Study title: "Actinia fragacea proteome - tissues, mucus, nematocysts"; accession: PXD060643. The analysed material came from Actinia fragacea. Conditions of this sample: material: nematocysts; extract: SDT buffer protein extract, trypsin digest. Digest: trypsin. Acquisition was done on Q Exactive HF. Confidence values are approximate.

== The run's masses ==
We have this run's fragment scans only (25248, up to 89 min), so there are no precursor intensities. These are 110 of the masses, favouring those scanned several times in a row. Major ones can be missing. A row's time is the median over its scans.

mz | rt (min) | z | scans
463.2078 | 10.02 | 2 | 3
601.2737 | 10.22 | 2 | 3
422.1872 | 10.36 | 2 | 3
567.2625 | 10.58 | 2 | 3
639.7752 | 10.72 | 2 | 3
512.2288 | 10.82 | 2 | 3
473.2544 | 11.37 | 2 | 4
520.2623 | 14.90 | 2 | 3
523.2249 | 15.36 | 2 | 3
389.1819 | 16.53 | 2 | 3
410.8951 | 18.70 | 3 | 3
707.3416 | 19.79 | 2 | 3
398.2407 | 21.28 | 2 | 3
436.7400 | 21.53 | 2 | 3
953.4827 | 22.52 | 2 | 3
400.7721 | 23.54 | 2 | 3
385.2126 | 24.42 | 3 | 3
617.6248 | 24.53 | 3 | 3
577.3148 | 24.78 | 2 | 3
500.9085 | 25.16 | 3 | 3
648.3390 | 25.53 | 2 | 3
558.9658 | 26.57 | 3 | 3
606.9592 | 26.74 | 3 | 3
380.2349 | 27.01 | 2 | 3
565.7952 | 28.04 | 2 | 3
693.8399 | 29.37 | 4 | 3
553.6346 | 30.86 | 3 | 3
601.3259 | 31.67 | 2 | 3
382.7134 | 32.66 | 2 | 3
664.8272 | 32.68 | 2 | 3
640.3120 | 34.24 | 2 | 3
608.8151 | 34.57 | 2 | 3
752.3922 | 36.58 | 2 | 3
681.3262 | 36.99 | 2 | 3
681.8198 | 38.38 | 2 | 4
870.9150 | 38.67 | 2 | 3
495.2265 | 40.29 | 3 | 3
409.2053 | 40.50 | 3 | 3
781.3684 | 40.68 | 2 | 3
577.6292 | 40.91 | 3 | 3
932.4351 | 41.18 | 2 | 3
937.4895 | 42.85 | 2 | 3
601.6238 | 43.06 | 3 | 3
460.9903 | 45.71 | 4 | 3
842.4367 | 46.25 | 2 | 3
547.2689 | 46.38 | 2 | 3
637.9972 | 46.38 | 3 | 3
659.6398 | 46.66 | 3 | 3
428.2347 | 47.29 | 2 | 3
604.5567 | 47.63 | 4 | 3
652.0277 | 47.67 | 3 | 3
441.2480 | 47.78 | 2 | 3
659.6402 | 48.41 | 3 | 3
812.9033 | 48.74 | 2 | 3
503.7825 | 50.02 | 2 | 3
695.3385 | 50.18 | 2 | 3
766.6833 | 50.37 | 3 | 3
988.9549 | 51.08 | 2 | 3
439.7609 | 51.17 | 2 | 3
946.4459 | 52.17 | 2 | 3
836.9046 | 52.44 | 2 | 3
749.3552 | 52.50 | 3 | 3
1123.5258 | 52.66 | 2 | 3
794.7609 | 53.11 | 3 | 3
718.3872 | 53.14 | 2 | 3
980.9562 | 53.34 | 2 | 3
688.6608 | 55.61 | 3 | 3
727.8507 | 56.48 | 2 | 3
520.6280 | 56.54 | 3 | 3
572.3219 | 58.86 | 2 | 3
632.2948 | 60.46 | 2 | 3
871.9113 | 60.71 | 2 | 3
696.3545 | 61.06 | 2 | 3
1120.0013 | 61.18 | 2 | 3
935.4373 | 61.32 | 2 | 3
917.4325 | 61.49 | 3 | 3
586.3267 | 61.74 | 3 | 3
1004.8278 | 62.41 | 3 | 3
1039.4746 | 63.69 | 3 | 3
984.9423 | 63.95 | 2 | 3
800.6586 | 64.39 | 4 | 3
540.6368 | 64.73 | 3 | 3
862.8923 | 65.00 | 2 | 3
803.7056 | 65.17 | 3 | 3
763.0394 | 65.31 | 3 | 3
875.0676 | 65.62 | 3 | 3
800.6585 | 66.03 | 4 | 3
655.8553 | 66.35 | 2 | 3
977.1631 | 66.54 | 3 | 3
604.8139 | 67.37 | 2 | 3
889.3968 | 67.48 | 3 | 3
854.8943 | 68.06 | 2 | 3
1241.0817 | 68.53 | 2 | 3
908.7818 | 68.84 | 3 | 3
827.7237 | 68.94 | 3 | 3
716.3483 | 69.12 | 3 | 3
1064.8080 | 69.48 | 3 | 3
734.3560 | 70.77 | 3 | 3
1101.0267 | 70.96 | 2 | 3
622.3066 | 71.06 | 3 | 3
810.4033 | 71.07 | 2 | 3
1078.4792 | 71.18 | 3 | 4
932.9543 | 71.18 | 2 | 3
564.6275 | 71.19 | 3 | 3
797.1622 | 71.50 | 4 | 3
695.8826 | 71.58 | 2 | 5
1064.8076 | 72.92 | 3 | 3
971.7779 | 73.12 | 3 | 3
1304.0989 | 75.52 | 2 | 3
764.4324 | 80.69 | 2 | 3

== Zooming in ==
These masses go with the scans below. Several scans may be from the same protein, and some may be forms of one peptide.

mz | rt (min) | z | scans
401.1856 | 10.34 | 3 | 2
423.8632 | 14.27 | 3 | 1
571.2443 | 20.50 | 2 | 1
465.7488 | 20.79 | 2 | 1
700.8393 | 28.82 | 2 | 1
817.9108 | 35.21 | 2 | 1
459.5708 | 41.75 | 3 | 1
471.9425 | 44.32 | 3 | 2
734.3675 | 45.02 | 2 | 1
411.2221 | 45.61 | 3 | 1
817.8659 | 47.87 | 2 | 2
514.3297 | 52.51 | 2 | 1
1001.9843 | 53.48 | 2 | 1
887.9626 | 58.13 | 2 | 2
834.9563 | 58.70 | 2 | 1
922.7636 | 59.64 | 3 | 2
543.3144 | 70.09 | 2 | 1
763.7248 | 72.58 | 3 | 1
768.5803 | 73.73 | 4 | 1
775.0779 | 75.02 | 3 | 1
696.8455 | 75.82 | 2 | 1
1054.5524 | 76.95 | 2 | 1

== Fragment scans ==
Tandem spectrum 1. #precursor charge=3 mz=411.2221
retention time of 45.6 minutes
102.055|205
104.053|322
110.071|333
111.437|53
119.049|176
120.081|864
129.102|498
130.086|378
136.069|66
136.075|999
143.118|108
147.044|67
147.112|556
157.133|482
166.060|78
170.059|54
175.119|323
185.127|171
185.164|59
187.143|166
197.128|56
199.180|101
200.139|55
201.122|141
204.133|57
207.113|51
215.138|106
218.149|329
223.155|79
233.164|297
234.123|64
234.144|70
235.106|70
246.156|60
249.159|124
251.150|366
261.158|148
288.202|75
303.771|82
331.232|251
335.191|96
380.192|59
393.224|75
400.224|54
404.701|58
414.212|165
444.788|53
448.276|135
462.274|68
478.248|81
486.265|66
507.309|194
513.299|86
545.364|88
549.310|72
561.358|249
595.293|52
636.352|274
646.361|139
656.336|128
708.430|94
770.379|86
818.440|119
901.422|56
Fragment annotation: 136.075 [Y immonium]; 147.112 [y(1)]; 129.102 [y(1)-H2O]; 130.086 [y(1)-NH3]; 110.071 [H immonium]; 218.149 [y(2)]; 104.053 [M immonium]; 331.232 [y(3)]; 102.055 [E immonium]; 414.212 [b(3)]; 201.122 [y(2)-NH3]; 656.336 [b(5)]; 249.159 [a(2)]; 818.440 [y(7)]; 770.379 [b(6)]; 478.248 [y(8)++]; 462.274 [y(4)]; 380.192 [internal HLE]; 901.422 [b(7)]; 200.139 [y(2)-H2O]
Candidate: YLHLENMLAK
Certainty: 0.99
Lower-ranked matches: none
From: WD40 repeat-containing protein SMU1 (LOC116307026, A0A6P8J0N8, Actinia tenebrosa)

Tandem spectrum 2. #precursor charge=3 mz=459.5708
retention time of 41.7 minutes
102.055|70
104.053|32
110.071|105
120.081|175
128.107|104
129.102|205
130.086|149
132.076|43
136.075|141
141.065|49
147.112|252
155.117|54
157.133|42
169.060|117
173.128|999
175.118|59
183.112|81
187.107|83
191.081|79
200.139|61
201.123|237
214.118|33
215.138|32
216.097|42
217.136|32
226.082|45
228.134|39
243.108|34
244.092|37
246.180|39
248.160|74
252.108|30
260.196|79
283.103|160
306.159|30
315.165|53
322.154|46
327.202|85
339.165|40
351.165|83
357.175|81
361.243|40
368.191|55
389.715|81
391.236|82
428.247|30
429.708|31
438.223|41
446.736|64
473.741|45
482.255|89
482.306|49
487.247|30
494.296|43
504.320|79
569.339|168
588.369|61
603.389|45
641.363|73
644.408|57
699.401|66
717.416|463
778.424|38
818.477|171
Fragment annotation: 147.112 [y(1)]; 129.102 [y(1)-H2O]; 120.081 [F immonium]; 283.103 [b(3)-H2O]; 130.086 [y(1)-NH3]; 169.060 [b(2)-H2O]; 110.071 [H immonium]; 482.255 [y(8)++]; 389.715 [y(6)++]; 641.363 [y(5)]; 102.055 [a(1)]; 446.736 [y(7)++]; 473.741 [y(8)-NH3++]; 494.296 [y(4)]; 438.223 [y(7)-NH3++]; 246.180 [y(2)]; 778.424 [y(6)]
Candidate: EGNIANHFFTVK
Certainty: 0.99
Lower-ranked matches: none
From: UDP-N-acetylglucosamine diphosphorylase (LOC116307866, A0A6P8J369, Actinia tenebrosa)

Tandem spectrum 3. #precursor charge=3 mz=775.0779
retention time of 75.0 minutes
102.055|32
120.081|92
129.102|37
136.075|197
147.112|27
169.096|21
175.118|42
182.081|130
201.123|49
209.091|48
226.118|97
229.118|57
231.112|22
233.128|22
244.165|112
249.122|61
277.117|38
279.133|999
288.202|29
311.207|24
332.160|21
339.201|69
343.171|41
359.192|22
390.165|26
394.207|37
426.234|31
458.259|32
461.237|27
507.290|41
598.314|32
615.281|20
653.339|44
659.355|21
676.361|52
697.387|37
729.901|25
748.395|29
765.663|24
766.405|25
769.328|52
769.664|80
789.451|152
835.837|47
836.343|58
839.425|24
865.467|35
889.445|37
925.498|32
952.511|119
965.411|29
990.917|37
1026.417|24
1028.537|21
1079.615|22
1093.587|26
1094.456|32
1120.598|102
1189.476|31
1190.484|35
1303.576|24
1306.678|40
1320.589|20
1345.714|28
Fragment annotation: 279.133 [y(2)]; 136.075 [Y immonium]; 789.451 [b(7)]; 182.081 [y(1)]; 952.511 [b(8)]; 1120.598 [b(10)]; 226.118 [internal PQ]; 120.081 [F immonium]; 339.201 [internal PQI]; 249.122 [internal EF-CO]; 229.118 [internal VE]; 676.361 [b(6)]; 201.123 [internal IS]; 507.290 [internal PAPQI]; 277.117 [internal EF]; 394.207 [internal PAPQ]; 458.259 [b(4)]; 102.055 [E immonium]; 598.314 [internal PQISTA]; 426.234 [internal PQIS]; 1345.714 [b(12)]; 461.237 [internal LEFA]; 390.165 [y(3)-H2O]; 729.901 [b(13)++]; 311.207 [b(3)-H2O]; 359.192 [internal STAV]; 332.160 [internal YPA]; 169.096 [internal PA]
Candidate: SKLEFAIYPAPQISTAVVEPY
Certainty: 0.90
Lower-ranked matches: none
From: Tubulin alpha chain (LOC116296994, A0A6P8HZX0, Actinia tenebrosa)

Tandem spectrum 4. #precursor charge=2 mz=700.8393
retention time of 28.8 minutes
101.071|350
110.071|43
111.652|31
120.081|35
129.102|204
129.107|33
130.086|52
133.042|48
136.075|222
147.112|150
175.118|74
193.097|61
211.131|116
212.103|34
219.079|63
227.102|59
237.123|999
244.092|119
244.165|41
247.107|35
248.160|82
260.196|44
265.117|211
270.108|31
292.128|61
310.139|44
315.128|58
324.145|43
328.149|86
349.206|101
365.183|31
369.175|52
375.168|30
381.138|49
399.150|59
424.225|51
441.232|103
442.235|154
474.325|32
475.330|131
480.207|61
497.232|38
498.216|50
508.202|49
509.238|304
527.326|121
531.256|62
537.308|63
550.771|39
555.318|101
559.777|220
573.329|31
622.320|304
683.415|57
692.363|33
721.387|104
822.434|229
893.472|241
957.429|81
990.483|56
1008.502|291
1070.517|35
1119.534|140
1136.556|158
Fragment annotation: 237.123 [a(2)]; 101.071 [Q immonium]; 622.320 [y(5)]; 509.238 [y(4)]; 1008.502 [y(9)]; 893.472 [y(8)]; 822.434 [y(7)]; 136.075 [Y immonium]; 559.777 [y(10)-H2O++]; 265.117 [b(2)]; 129.102 [y(1)-H2O]; 1136.556 [y(10)]; 147.112 [y(1)]; 1119.534 [y(10)-NH3]; 244.092 [internal QD]; 721.387 [y(6)]; 349.206 [y(3)]; 248.160 [y(2)]; 292.128 [internal YQ]; 480.207 [a(4)]; 315.128 [internal QDA]; 990.483 [y(9)-H2O]; 130.086 [y(1)-NH3]; 508.202 [b(4)]; 133.042 [C(cam) immonium]; 247.107 [b(2)-H2O]; 365.183 [a(3)]; 375.168 [b(3)-H2O]
Candidate: TYQDATVIC(cam)TTK
Certainty: 0.99
Lower-ranked matches: none
From: Uncharacterized protein LOC116288820 (LOC116288820, A0A6P8H8G8, Actinia tenebrosa)

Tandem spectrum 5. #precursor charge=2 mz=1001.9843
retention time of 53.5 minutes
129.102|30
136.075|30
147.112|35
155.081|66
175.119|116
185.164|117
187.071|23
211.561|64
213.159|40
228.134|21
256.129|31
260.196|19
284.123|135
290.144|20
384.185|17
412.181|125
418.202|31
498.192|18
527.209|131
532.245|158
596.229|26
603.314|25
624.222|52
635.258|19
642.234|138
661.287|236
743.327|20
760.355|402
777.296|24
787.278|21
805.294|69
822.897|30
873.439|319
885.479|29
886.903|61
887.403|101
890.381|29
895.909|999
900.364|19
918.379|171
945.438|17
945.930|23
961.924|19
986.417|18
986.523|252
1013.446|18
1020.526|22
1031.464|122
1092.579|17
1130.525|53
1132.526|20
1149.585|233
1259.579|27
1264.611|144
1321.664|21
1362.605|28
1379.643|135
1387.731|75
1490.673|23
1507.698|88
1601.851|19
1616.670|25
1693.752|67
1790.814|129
Fragment annotation: 895.909 [y(15)++]; 760.355 [y(6)]; 873.439 [y(7)]; 986.523 [y(8)]; 661.287 [y(5)]; 1149.585 [y(9)]; 532.245 [y(4)]; 1264.611 [y(10)]; 642.234 [internal PGEQDD]; 284.123 [internal PGE]; 1379.643 [y(11)]; 527.209 [internal PGEQD]; 1790.814 [y(15)]; 412.181 [internal PGEQ]; 185.164 [a(2)]; 175.119 [y(1)]; 887.403 [y(15)-NH3++]; 1507.698 [y(12)]; 1693.752 [y(14)]; 155.081 [internal PG]; 886.903 [y(15)-H2O++]; 1130.525 [b(10)]; 213.159 [b(2)]; 418.202 [y(3)]; 136.075 [Y immonium]; 1362.605 [y(11)-NH3]; 1490.673 [y(12)-NH3]; 187.071 [internal GE]; 290.144 [y(2)]; 743.327 [y(6)-NH3]; 945.438 [y(16)++]
Candidate: IVPGEQDDYLIVENQDR
Certainty: 0.90
Lower-ranked matches: none
From: Uncharacterized protein LOC116288820 (LOC116288820, A0A6P8H8G8, Actinia tenebrosa)

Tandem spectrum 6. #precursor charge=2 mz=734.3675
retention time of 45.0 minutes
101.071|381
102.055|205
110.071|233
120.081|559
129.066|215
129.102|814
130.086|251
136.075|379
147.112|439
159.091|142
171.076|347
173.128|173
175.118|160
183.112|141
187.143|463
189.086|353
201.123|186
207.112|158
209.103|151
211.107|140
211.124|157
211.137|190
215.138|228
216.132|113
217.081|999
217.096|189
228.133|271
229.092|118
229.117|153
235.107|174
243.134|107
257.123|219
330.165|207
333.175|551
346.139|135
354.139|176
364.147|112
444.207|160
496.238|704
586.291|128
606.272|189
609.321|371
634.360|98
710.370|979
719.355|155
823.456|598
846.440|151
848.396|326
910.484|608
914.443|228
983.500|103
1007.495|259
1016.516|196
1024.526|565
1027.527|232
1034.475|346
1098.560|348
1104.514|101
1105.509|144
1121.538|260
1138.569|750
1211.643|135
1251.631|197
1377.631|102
Fragment annotation: no assignments
Candidate: no confident match

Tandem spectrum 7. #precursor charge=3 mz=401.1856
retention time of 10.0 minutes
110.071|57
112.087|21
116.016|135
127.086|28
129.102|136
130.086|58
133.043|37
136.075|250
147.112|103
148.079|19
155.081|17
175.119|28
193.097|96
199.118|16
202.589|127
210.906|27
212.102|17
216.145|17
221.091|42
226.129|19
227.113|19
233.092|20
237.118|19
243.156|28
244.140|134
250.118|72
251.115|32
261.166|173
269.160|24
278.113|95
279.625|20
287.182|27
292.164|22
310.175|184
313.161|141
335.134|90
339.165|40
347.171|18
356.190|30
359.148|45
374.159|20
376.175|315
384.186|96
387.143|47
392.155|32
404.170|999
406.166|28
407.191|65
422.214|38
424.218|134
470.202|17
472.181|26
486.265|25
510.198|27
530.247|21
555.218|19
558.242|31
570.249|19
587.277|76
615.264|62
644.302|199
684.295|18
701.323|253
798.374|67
Fragment annotation: no assignments
Candidate: none found

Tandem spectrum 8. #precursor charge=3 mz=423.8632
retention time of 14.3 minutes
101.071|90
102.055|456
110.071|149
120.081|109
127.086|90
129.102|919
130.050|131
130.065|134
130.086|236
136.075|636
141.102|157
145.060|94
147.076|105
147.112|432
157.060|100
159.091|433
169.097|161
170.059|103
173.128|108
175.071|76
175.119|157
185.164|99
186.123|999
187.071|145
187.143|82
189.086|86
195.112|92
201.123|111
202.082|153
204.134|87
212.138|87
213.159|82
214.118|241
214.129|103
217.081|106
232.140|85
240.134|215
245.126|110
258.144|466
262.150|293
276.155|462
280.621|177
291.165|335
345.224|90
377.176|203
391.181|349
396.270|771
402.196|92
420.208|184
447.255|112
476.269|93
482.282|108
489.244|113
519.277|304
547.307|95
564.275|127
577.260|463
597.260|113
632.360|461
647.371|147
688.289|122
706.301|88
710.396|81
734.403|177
Fragment annotation: 129.102 [y(1)-H2O]; 136.075 [Y immonium]; 258.144 [y(2)-H2O]; 577.260 [y(4)]; 276.155 [y(2)]; 102.055 [E immonium]; 159.091 [W immonium]; 147.112 [y(1)]; 391.181 [y(3)]; 130.086 [y(1)-NH3]; 280.621 [y(4)-NH3++]; 564.275 [b(5)]; 688.289 [y(5)-H2O]; 489.244 [b(4)-H2O]; 245.126 [b(4)-H2O++]; 101.071 [Q immonium]; 706.301 [y(5)]
Candidate: KYQSGEWDEK
Certainty: 0.99
Lower-ranked matches: none
From: Calcyphosin-like protein (LOC116299150, A0A6P8ICR7, Actinia tenebrosa)

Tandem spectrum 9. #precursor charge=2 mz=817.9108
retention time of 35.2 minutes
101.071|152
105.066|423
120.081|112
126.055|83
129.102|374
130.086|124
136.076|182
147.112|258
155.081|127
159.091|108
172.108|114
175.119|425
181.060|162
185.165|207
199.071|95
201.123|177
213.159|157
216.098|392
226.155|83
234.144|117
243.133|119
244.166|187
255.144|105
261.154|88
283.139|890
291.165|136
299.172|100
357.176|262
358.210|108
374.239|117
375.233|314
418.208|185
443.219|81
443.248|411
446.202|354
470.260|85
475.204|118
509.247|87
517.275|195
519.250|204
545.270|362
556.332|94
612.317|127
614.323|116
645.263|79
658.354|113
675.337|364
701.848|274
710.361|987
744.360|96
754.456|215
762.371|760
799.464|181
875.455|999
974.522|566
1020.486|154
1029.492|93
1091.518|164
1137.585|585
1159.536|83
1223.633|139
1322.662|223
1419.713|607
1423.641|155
Fragment annotation: 875.455 [y(9)]; 710.361 [y(14)++]; 283.139 [internal QPG]; 762.371 [y(8)]; 1419.713 [y(14)]; 1137.585 [y(11)]; 974.522 [y(10)]; 216.098 [b(2)]; 129.102 [y(1)-H2O]; 675.337 [y(7)]; 545.270 [internal PGQYV]; 446.202 [internal PGQY]; 701.848 [y(14)-NH3++]; 147.112 [y(1)]; 1322.662 [y(13)]; 185.165 [internal VL-CO]; 519.250 [y(5)]; 136.076 [Y immonium]; 201.123 [internal LS]; 213.159 [internal VL]; 101.071 [Q immonium]; 291.165 [y(3)]; 155.081 [internal PG]; 130.086 [y(1)-NH3]; 234.144 [y(2)]; 658.354 [internal PGQYVL]; 744.360 [y(8)-H2O]; 199.071 [b(2)-NH3]
Candidate: SQPGQYVLSGVNNGSK
Certainty: 0.99
Lower-ranked matches: none
From: SHC-transforming protein 1-like (LOC116299283, A0A6P8I717, Actinia tenebrosa)

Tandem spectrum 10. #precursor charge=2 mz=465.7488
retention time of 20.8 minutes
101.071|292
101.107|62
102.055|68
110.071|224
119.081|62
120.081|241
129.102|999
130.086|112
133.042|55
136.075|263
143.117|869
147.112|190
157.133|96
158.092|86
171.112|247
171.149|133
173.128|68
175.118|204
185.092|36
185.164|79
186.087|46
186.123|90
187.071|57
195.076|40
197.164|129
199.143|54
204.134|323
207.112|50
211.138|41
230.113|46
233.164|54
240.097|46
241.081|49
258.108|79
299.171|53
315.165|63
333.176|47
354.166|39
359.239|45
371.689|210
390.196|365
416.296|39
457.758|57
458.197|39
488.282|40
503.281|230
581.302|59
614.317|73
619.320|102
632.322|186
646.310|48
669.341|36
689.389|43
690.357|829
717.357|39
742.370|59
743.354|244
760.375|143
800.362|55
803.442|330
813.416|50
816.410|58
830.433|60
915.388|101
Fragment annotation: 129.102 [y(1)-H2O]; 143.117 [a(2)]; 390.196 [y(4)]; 204.134 [y(2)]; 101.071 [Q immonium]; 171.112 [b(2)]; 743.354 [y(7)-NH3]; 503.281 [y(5)]; 371.689 [y(7)-H2O++]; 147.112 [y(1)]; 632.322 [y(6)]; 760.375 [y(7)]; 130.086 [y(1)-NH3]; 186.123 [y(2)-H2O]; 614.317 [y(6)-H2O]; 102.055 [E immonium]; 315.165 [y(3)-H2O]; 101.107 [K immonium]; 742.370 [y(7)-H2O]; 299.171 [b(3)]; 333.176 [y(3)]
Candidate: GLQEIGEGK
Certainty: 0.99
Lower-ranked matches: none
From: UDP-N-acetylglucosamine diphosphorylase (LOC116307866, A0A6P8J369, Actinia tenebrosa)

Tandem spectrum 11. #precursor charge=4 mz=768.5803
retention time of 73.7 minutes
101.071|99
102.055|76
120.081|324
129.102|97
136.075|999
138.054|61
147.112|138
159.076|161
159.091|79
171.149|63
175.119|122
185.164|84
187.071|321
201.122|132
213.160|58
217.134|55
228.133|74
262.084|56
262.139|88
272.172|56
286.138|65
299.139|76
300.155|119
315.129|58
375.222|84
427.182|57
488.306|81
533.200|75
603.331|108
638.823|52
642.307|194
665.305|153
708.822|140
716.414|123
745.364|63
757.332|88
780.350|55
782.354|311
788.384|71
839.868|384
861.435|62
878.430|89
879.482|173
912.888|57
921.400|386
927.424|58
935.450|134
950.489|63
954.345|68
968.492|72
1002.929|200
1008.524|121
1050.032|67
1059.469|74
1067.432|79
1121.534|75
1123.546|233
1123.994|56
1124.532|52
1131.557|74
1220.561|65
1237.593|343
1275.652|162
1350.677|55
Fragment annotation: no assignments
Candidate: no reliable match

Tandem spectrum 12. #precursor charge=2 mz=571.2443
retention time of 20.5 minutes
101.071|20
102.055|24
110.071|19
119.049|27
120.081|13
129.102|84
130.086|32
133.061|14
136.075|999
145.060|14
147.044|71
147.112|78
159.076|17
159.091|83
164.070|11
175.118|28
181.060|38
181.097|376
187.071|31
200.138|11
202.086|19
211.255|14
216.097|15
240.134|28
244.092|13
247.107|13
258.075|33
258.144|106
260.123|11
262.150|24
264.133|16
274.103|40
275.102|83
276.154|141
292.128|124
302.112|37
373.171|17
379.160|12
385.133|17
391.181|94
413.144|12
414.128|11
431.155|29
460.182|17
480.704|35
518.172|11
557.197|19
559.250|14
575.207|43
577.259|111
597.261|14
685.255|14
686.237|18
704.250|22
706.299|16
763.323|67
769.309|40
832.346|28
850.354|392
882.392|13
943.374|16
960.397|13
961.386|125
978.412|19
Compared with scan 8, the neutral mass is about 128.09 Da lighter. Recurring here: that scan's y(1), y(2), y(3), y(4) and y(5).
Fragment annotation: 136.075 [Y immonium]; 850.354 [y(7)]; 276.154 [y(2)]; 961.386 [y(8)-NH3]; 292.128 [b(2)]; 577.259 [y(4)]; 258.144 [y(2)-H2O]; 391.181 [y(3)]; 129.102 [y(1)-H2O]; 275.102 [b(2)-NH3]; 159.091 [W immonium]; 147.112 [y(1)]; 763.323 [y(6)]; 274.103 [internal SGE]; 302.112 [internal WD]; 480.704 [y(8)-H2O++]; 130.086 [y(1)-NH3]; 187.071 [internal GE]; 431.155 [internal EWD]; 832.346 [y(7)-H2O]; 102.055 [E immonium]; 101.071 [Q immonium]; 978.412 [y(8)]; 460.182 [internal SGEW]; 159.076 [internal GE-CO]; 373.171 [y(3)-H2O]; 706.299 [y(5)]; 264.133 [a(2)]; 216.097 [internal QS]; 145.060 [internal SG]; 559.250 [y(4)-H2O]; 960.397 [y(8)-H2O]; 413.144 [internal EWD-H2O]; 379.160 [b(3)]
Candidate: YQSGEWDEK
Certainty: 0.99
Lower-ranked matches: none
From: Calcyphosin-like protein (LOC116299150, A0A6P8ICR7, Actinia tenebrosa)

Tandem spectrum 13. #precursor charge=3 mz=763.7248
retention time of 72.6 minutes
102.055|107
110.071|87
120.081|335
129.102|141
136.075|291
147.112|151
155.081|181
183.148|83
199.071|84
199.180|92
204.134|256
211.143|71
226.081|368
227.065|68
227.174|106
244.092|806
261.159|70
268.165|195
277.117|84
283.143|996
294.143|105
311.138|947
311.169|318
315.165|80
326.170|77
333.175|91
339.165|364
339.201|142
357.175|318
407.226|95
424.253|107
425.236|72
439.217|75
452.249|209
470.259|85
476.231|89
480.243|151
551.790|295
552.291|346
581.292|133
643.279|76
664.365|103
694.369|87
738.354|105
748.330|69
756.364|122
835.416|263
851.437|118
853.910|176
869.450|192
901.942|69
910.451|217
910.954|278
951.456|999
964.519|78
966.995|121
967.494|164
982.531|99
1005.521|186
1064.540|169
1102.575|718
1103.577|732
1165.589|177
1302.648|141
Fragment annotation: 951.456 [y(8)]; 244.092 [b(2)]; 226.081 [b(2)-H2O]; 339.165 [b(3)-H2O]; 120.081 [F immonium]; 357.175 [b(3)]; 910.954 [y(15)++ M+1]; 204.134 [y(2)]; 910.451 [y(15)++]; 452.249 [b(4)-H2O]; 1165.589 [y(10)]; 853.910 [y(14)++]; 1064.540 [y(9)]; 967.494 [y(16)++ M+1]; 480.243 [y(4)]; 147.112 [y(1)]; 1302.648 [y(11)]; 129.102 [y(1)-H2O]; 581.292 [y(5)]; 966.995 [y(16)++]; 102.055 [a(1)]; 227.174 [internal II]; 199.180 [internal II-CO]; 333.175 [y(3)]; 476.231 [y(8)++]; 110.071 [H immonium]; 694.369 [y(6)]; 470.259 [b(4)]; 277.117 [internal FE]; 183.148 [internal IP-CO]; 315.165 [y(3)-H2O]; 211.143 [internal IP]; 261.159 [internal LF]; 748.330 [internal PC(cam)LTFE]; 901.942 [y(15)-NH3++]; 227.065 [b(2)-NH3]
Candidate: ENIILFEQHTIPC(cam)LTFEGK
Certainty: 0.99
Lower-ranked matches: none
From: UDP-N-acetylglucosamine diphosphorylase (LOC116307866, A0A6P8J369, Actinia tenebrosa)

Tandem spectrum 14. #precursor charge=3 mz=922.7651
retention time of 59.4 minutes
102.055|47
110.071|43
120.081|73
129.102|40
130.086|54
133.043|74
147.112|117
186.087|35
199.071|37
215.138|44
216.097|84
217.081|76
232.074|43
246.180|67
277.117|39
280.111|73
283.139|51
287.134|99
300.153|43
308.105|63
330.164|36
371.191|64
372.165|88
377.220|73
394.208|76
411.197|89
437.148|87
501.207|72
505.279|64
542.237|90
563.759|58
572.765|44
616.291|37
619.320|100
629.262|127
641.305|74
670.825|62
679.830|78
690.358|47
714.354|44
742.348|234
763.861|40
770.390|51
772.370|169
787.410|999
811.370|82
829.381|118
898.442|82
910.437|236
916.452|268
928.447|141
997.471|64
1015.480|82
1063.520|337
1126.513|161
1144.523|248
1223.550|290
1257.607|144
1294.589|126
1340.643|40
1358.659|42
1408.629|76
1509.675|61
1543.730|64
Fragment annotation: 787.410 [y(7)]; 1063.520 [y(9)]; 1223.550 [y(10)]; 916.452 [y(8)]; 1144.523 [b(10)]; 910.437 [b(8)-H2O]; 742.348 [b(6)]; 772.370 [b(14)++]; 1126.513 [b(10)-H2O]; 1257.607 [b(11)]; 928.447 [b(8)]; 629.262 [b(5)]; 1294.589 [y(11)]; 829.381 [b(7)]; 147.112 [y(1)]; 619.320 [y(5)]; 287.134 [internal TNA]; 542.237 [internal PANQM]; 411.197 [internal PANQ]; 372.165 [b(3)]; 437.148 [internal C(cam)FE]; 216.097 [internal TN]; 811.370 [b(7)-H2O]; 1015.480 [b(9)]; 898.442 [y(8)-H2O]; 679.830 [b(12)++]; 394.208 [y(7)++]; 217.081 [internal SE]; 1408.629 [y(12)]; 641.305 [internal PANQMV]; 133.043 [C(cam) immonium]; 280.111 [internal C(cam)F-CO]; 377.220 [y(3)]; 120.081 [F immonium]; 501.207 [b(4)]; 246.180 [y(2)]; 371.191 [internal EQL]; 997.471 [b(9)-H2O]; 1543.730 [b(14)]; 505.279 [y(4)]; 308.105 [internal C(cam)F]; 670.825 [b(12)-H2O++]; 1509.675 [y(13)]; 563.759 [b(10)-H2O++]; 130.086 [y(1)-NH3]; 770.390 [y(7)-NH3]; 283.139 [internal PAN]; 690.358 [y(6)]; 102.055 [E immonium]; 215.138 [internal IT]; 714.354 [a(6)]; 572.765 [b(10)++]; 110.071 [H immonium]; 232.074 [internal AC(cam)]; 1358.659 [b(12)]; 1340.643 [b(12)-H2O]; 763.861 [b(14)-NH3++]; 129.102 [y(1)-H2O]; 277.117 [internal FE]; 199.071 [internal SE-H2O]; 330.164 [internal SEI]; 186.087 [internal NA]
Candidate: AYHEQLSVSEITNAC(cam)FEPANQMVK
Certainty: 0.99
Lower-ranked matches: none
From: a variant or close relative of Tubulin alpha chain (LOC116296994, A0A6P8HZX0, Actinia tenebrosa)

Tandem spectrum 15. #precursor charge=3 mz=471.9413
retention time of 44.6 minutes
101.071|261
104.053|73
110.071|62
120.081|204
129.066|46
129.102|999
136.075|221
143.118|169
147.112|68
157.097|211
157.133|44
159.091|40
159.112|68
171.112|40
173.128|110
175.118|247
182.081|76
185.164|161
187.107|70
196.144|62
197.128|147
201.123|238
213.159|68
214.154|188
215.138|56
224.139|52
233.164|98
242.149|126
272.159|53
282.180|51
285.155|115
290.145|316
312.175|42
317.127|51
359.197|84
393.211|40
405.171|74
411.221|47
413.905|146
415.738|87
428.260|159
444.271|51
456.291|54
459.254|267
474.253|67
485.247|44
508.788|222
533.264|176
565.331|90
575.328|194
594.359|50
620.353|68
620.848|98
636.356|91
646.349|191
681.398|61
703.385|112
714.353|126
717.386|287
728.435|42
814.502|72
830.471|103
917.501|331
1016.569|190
Fragment annotation: 129.102 [a(2)]; 917.501 [y(8)]; 290.145 [y(2)]; 717.386 [y(6)]; 459.254 [y(8)++]; 101.071 [Q immonium]; 175.118 [y(1)]; 201.123 [internal SL]; 508.788 [y(9)++]; 157.097 [b(2)]; 646.349 [y(5)]; 1016.569 [y(9)]; 214.154 [internal QI-CO]; 533.264 [y(4)]; 185.164 [internal IV-CO]; 242.149 [internal QI]; 285.155 [b(3)]; 173.128 [internal SL-CO]; 830.471 [y(7)]; 620.848 [y(11)-NH3++]; 565.331 [y(10)++]; 415.738 [y(7)++]; 359.197 [y(6)++]; 405.171 [y(3)]; 187.107 [internal VS]; 213.159 [internal IV]; 620.353 [b(12)++]; 159.112 [internal VS-CO]; 272.159 [internal SLA]
Candidate: GVQIVSLAIKDDR
Certainty: 0.99
Lower-ranked matches: none
From: Uncharacterized protein LOC116296661 (LOC116296661, A0A6P8I7A6, Actinia tenebrosa)

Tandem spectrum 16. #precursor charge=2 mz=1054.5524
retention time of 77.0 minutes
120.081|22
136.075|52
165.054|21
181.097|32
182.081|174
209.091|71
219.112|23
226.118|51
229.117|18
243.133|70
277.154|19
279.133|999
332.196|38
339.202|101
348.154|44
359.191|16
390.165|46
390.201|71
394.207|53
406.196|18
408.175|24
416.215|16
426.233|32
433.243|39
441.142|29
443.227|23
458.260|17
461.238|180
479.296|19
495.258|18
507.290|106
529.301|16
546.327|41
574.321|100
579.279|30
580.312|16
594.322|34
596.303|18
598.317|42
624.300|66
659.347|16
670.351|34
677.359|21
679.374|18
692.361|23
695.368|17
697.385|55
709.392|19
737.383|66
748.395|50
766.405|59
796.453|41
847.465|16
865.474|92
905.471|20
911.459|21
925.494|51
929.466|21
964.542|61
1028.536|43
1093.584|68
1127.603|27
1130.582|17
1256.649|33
Against scan 3, the neutral mass is about 215.12 Da lighter. The peaks in common include that scan's y(1) and y(2). Shifted by that mass: scan 3's b(4) to 243.133 (b(2) here), b(6) to 461.238 (b(4) here), b(7) to 574.321 (b(5) here), b(8) to 737.383 (b(6) here), b(10) to 905.471 (b(8) here).
Fragment annotation: 279.133 [y(2)]; 461.238 [b(4)]; 182.081 [y(1)]; 507.290 [internal PAPQI]; 339.202 [internal PQI]; 574.321 [b(5)]; 390.201 [b(3)]; 243.133 [b(2)]; 737.383 [b(6)]; 394.207 [internal PAPQ]; 136.075 [Y immonium]; 226.118 [internal PQ]; 390.165 [y(3)-H2O]; 348.154 [internal EFA]; 598.317 [internal PQISTA]; 546.327 [a(5)]; 433.243 [a(4)]; 332.196 [internal FAI]; 594.322 [internal PAPQIS]; 1256.649 [y(12)-H2O]; 426.233 [internal PQIS]; 408.175 [y(3)]; 219.112 [internal FA]; 443.227 [b(4)-H2O]; 120.081 [F immonium]; 905.471 [b(8)]; 277.154 [internal IY]; 709.392 [a(6)]; 229.117 [internal VE]; 495.258 [internal FAIY]; 1130.582 [b(10)]; 359.191 [internal STAV]
Candidate: LEFAIYPAPQISTAVVEPY
Certainty: 0.99
Lower-ranked matches: none
From: Tubulin alpha chain (LOC116296994, A0A6P8HZX0, Actinia tenebrosa)

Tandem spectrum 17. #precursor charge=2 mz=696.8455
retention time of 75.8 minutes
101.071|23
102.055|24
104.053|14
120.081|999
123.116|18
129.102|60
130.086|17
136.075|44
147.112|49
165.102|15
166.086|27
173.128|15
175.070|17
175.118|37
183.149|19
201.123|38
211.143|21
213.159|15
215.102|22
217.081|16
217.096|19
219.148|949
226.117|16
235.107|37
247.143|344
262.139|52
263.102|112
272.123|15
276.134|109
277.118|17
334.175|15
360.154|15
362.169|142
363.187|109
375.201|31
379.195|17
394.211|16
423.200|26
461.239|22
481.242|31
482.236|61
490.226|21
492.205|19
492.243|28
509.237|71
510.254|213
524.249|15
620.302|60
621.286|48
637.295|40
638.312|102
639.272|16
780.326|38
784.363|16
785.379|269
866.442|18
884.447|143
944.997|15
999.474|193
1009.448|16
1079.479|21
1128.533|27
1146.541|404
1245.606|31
Fragment annotation: 120.081 [F immonium]; 219.148 [a(2)]; 1146.541 [y(9)]; 247.143 [b(2)]; 785.379 [y(6)]; 510.254 [y(4)]; 999.474 [y(8)]; 884.447 [y(7)]; 362.169 [internal VFD]; 263.102 [internal FD]; 276.134 [internal FQ]; 363.187 [y(3)]; 638.312 [y(5)]; 509.237 [b(4)]; 129.102 [y(1)-H2O]; 620.302 [y(5)-H2O]; 262.139 [y(2)]; 147.112 [y(1)]; 621.286 [y(5)-NH3]; 235.107 [internal FD-CO]; 375.201 [internal VFQ]; 1245.606 [y(10)]; 481.242 [a(4)]; 492.243 [y(4)-H2O]; 1128.533 [y(9)-H2O]; 423.200 [internal FQF]; 101.071 [Q immonium]; 215.102 [internal DV]; 461.239 [internal VFDV]; 490.226 [internal DVFQ]; 492.205 [internal QFTD]; 866.442 [y(7)-H2O]; 130.086 [y(1)-NH3]; 217.081 [internal TD]; 394.211 [b(3)]; 524.249 [internal FQFT]
Candidate: FVFDVFQFTDK
Certainty: 0.99
Lower-ranked matches: none
From: UDP-N-acetylglucosamine diphosphorylase (LOC116307866, A0A6P8J369, Actinia tenebrosa)

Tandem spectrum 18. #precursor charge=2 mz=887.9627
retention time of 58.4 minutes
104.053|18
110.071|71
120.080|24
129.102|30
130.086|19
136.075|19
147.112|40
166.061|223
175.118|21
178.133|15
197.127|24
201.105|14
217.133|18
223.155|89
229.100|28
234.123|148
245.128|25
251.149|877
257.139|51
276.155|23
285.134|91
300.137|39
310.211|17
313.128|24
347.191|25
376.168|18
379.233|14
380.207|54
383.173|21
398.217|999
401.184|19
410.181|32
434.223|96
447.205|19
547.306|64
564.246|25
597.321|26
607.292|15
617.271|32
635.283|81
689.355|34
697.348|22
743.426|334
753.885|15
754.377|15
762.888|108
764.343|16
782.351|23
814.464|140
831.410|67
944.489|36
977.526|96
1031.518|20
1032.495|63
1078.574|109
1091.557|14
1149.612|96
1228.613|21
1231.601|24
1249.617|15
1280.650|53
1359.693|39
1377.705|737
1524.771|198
Fragment annotation: 398.217 [b(3)]; 251.149 [b(2)]; 1377.705 [y(13)]; 743.426 [y(7)]; 1524.771 [y(14)]; 814.464 [y(8)]; 1078.574 [y(10)]; 762.888 [y(14)++]; 977.526 [y(9)]; 434.223 [y(4)]; 1149.612 [y(11)]; 285.134 [internal HF]; 223.155 [a(2)]; 635.283 [internal PMATYA]; 110.071 [H immonium]; 547.306 [y(5)]; 1032.495 [b(9)]; 380.207 [b(3)-H2O]; 1280.650 [y(12)]; 257.139 [internal HF-CO]; 147.112 [y(1)]; 1359.693 [y(13)-H2O]; 300.137 [internal PMA]; 689.355 [y(13)++]; 129.102 [y(1)-H2O]; 229.100 [internal PM]; 597.321 [internal PVISAE]; 347.191 [y(3)]; 245.128 [internal FP]; 564.246 [internal PMATY]; 197.127 [internal PV]; 120.080 [F immonium]; 276.155 [y(2)]; 697.348 [b(6)]; 1228.613 [b(11)]; 130.086 [y(1)-NH3]; 401.184 [internal PMAT]; 136.075 [Y immonium]; 447.205 [internal FPMA]; 376.168 [internal FPM]; 104.053 [M immonium]; 217.133 [internal FP-CO]; 310.211 [internal PVI]; 754.377 [y(14)-NH3++]; 753.885 [y(14)-H2O++]; 201.105 [internal PM-CO]
Candidate: IHFPMATYAPVISAEK
Certainty: 0.99
Lower-ranked matches: none
From: a variant or close relative of Tubulin alpha chain (LOC116296994, A0A6P8HZX0, Actinia tenebrosa)

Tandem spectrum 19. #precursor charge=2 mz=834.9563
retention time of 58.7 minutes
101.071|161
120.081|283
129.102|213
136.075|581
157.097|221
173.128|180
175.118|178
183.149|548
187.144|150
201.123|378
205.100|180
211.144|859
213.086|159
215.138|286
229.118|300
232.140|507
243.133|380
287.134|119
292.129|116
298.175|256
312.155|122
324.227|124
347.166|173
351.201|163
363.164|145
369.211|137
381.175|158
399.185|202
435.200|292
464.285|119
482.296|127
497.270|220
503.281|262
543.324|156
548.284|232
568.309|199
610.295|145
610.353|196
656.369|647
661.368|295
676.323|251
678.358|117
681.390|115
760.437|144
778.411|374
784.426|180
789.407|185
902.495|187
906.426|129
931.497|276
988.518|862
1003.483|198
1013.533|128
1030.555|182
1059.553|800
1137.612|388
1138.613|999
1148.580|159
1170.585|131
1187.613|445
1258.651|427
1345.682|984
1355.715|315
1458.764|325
Fragment annotation: 1345.682 [y(13)]; 988.518 [y(9)]; 211.144 [b(2)]; 1059.553 [y(10)]; 656.369 [y(6)]; 183.149 [a(2)]; 232.140 [y(2)]; 1187.613 [y(11)]; 1258.651 [y(12)]; 201.123 [internal IS]; 778.411 [y(15)++]; 1458.764 [y(14)]; 120.081 [F immonium]; 931.497 [y(8)]; 298.175 [internal PIS]; 497.270 [internal PISAQ]; 568.309 [internal PISAQA]; 610.353 [b(6)]; 173.128 [internal IS-CO]; 784.426 [y(7)]; 175.118 [y(1)]; 347.166 [y(3)]; 101.071 [Q immonium]; 369.211 [internal PISA]; 1170.585 [y(11)-NH3]; 1013.533 [b(10)]; 482.296 [b(5)]; 324.227 [b(3)]; 287.134 [internal SAQ]; 464.285 [b(5)-H2O]; 681.390 [b(7)]
Candidate: IPISAQAGFQPLVDGR
Certainty: 0.99
Lower-ranked matches: none
From: Uncharacterized protein LOC116288820 (LOC116288820, A0A6P8H8G8, Actinia tenebrosa)
Probably mixed in: VEYQDC(cam)LVLLC(cam)QK, charge 2, m/z 834.41; its peaks: 229.118 [b(2)]; 435.200 [y(3)]; 548.284 [y(4)]; 661.368 [y(5)]; 760.437 [y(6)]; 1148.580 [y(9)]

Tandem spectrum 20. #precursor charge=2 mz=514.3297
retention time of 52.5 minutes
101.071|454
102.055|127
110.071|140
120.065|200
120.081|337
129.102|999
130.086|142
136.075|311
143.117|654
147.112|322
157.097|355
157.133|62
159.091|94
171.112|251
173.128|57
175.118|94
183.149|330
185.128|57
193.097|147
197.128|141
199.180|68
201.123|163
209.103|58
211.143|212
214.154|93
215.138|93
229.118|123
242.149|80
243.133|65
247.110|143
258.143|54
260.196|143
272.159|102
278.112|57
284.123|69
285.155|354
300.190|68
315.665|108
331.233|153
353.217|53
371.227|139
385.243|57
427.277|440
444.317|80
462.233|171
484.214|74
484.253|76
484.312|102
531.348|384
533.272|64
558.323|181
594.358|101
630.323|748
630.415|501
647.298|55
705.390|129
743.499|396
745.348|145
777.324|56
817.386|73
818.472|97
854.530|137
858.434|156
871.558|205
Compared with scan 15, the neutral mass is about 386.16 Da lighter. Recurring here: that scan's b(2) and b(3). Moved by the same mass: that scan's y(4) to 147.112 (y(1) here), y(5) to 260.196 (y(2) here), y(6) to 331.233 (y(3) here), y(7) to 444.317 (y(4) here), y(8) to 531.348 (y(5) here).
Fragment annotation: 129.102 [a(2)]; 630.415 [y(6)]; 101.071 [Q immonium]; 427.277 [y(8)-H2O++]; 743.499 [y(7)]; 531.348 [y(5)]; 157.097 [b(2)]; 285.155 [b(3)]; 147.112 [y(1)]; 871.558 [y(8)]; 331.233 [y(3)]; 260.196 [y(2)]; 130.086 [y(1)-NH3]; 371.227 [internal VSLA]; 854.530 [y(8)-NH3]; 272.159 [internal SLA]; 444.317 [y(4)]; 300.190 [internal IVS]; 385.243 [internal SLAI]
Candidate: GVQIVSLAIK
Certainty: 0.99
Lower-ranked matches: none
From: Uncharacterized protein LOC116296661 (LOC116296661, A0A6P8I7A6, Actinia tenebrosa)
Probably mixed in: GLLDPAWEK, charge 2, m/z 514.77; its peaks: 171.112 [b(2)]; 462.233 [y(3)]; 533.272 [y(4)]; 630.323 [y(5)]; 745.348 [y(6)]; 858.434 [y(7)]

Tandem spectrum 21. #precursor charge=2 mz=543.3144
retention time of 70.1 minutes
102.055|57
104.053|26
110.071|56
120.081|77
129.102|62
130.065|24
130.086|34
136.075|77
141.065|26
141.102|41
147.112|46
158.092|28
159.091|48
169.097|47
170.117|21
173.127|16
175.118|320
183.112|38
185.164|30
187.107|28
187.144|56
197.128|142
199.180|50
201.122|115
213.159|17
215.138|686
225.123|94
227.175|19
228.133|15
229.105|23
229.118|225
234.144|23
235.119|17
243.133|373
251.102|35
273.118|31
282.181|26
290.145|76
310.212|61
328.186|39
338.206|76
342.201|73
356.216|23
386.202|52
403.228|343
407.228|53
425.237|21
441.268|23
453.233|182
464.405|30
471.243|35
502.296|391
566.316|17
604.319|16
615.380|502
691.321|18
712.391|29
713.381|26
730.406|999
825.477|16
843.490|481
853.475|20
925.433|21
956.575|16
Fragment annotation: 730.406 [y(6)]; 215.138 [a(2)]; 615.380 [y(5)]; 843.490 [y(7)]; 502.296 [y(4)]; 243.133 [b(2)]; 403.228 [y(3)]; 175.118 [y(1)]; 229.118 [internal ID]; 453.233 [b(4)-H2O]; 201.122 [internal ID-CO]; 225.123 [b(2)-H2O]; 290.145 [y(2)]; 338.206 [b(3)-H2O]; 342.201 [internal LID]; 102.055 [a(1)]; 386.202 [y(3)-NH3]; 199.180 [internal LI-CO]; 328.186 [internal DLV]; 471.243 [b(4)]; 273.118 [y(2)-NH3]; 185.164 [internal LV-CO]; 712.391 [y(6)-H2O]; 158.092 [y(1)-NH3]; 713.381 [y(6)-NH3]; 356.216 [b(3)]; 441.268 [internal IDLV]; 227.175 [internal LI]; 566.316 [b(5)-H2O]; 213.159 [internal LV]; 956.575 [y(8)]; 825.477 [y(7)-H2O]
Candidate: ELIDLVLDR
Certainty: 0.99
Lower-ranked matches: none
From: Tubulin alpha chain (LOC116296994, A0A6P8HZX0, Actinia tenebrosa)

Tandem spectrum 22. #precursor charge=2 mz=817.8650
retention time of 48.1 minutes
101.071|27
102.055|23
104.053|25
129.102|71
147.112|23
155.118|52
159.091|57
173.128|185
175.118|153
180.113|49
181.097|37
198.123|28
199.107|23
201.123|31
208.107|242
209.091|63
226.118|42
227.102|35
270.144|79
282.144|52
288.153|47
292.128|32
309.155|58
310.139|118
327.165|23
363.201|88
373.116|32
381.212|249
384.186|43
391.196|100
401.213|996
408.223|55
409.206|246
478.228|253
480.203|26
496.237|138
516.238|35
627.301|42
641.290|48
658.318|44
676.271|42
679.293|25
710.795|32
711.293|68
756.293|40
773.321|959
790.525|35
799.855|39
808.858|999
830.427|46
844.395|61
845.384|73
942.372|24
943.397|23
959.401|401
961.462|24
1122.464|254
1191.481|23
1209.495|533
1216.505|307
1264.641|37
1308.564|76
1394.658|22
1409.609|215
Fragment annotation: no assignments
Candidate: unknown

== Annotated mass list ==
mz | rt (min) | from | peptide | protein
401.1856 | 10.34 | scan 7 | not assigned | -
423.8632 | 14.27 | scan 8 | KYQSGEWDEK | Calcyphosin-like protein (A0A6P8ICR7)
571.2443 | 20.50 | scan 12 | YQSGEWDEK | Calcyphosin-like protein (A0A6P8ICR7)
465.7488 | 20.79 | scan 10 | GLQEIGEGK | UDP-N-acetylglucosamine diphosphorylase (A0A6P8J369)
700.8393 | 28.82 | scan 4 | TYQDATVIC(cam)TTK | Uncharacterized protein LOC116288820 (A0A6P8H8G8)
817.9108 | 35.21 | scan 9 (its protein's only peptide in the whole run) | SQPGQYVLSGVNNGSK | SHC-transforming protein 1-like (A0A6P8I717) (rests on one peptide)
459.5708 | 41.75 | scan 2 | EGNIANHFFTVK | UDP-N-acetylglucosamine diphosphorylase (A0A6P8J369)
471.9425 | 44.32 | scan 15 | GVQIVSLAIKDDR | Uncharacterized protein LOC116296661 (A0A6P8I7A6)
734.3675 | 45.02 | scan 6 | not assigned | -
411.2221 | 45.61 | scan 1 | YLHLENMLAK | WD40 repeat-containing protein SMU1 (A0A6P8J0N8)
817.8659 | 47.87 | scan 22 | not assigned | -
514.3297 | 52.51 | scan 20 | GVQIVSLAIK | Uncharacterized protein LOC116296661 (A0A6P8I7A6)
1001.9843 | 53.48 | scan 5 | IVPGEQDDYLIVENQDR | Uncharacterized protein LOC116288820 (A0A6P8H8G8)
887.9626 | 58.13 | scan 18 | IHFPMATYAPVISAEK | a variant or close relative of Tubulin alpha chain (A0A6P8HZX0)
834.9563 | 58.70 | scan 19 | IPISAQAGFQPLVDGR | Uncharacterized protein LOC116288820 (A0A6P8H8G8)
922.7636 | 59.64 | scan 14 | AYHEQLSVSEITNAC(cam)FEPANQMVK | a variant or close relative of Tubulin alpha chain (A0A6P8HZX0)
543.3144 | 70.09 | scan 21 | ELIDLVLDR | Tubulin alpha chain (A0A6P8HZX0)
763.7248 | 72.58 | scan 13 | ENIILFEQHTIPC(cam)LTFEGK | UDP-N-acetylglucosamine diphosphorylase (A0A6P8J369)
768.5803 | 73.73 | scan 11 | not assigned | -
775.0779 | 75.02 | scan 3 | SKLEFAIYPAPQISTAVVEPY | Tubulin alpha chain (A0A6P8HZX0)
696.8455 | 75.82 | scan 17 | FVFDVFQFTDK | UDP-N-acetylglucosamine diphosphorylase (A0A6P8J369)
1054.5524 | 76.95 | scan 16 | LEFAIYPAPQISTAVVEPY | Tubulin alpha chain (A0A6P8HZX0)

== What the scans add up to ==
- Scans 2, 10, 13 and 17: 4 peptides of UDP-N-acetylglucosamine diphosphorylase (LOC116307866, A0A6P8J369, Actinia tenebrosa). These scans cover residues 115-123, 210-228, 346-357 and 402-412 of its 529 residues.
- Scans 3, 14, 16, 18 and 21: 5 peptides of Tubulin alpha chain (LOC116296994, A0A6P8HZX0, Actinia tenebrosa) or of its close relatives.
- Scans 4, 5 and 19: 3 peptides of Uncharacterized protein LOC116288820 (LOC116288820, A0A6P8H8G8, Actinia tenebrosa). These scans cover residues 144-160, 167-182 and 228-239 of its 545 residues.
- Scans 8 and 12: 2 peptides of Calcyphosin-like protein (LOC116299150, A0A6P8ICR7, Actinia tenebrosa). These scans cover residues 145-154 of its 206 residues.
- Scans 15 and 20: 2 peptides of Uncharacterized protein LOC116296661 (LOC116296661, A0A6P8I7A6, Actinia tenebrosa). These scans cover residues 74-86 of its 104 residues.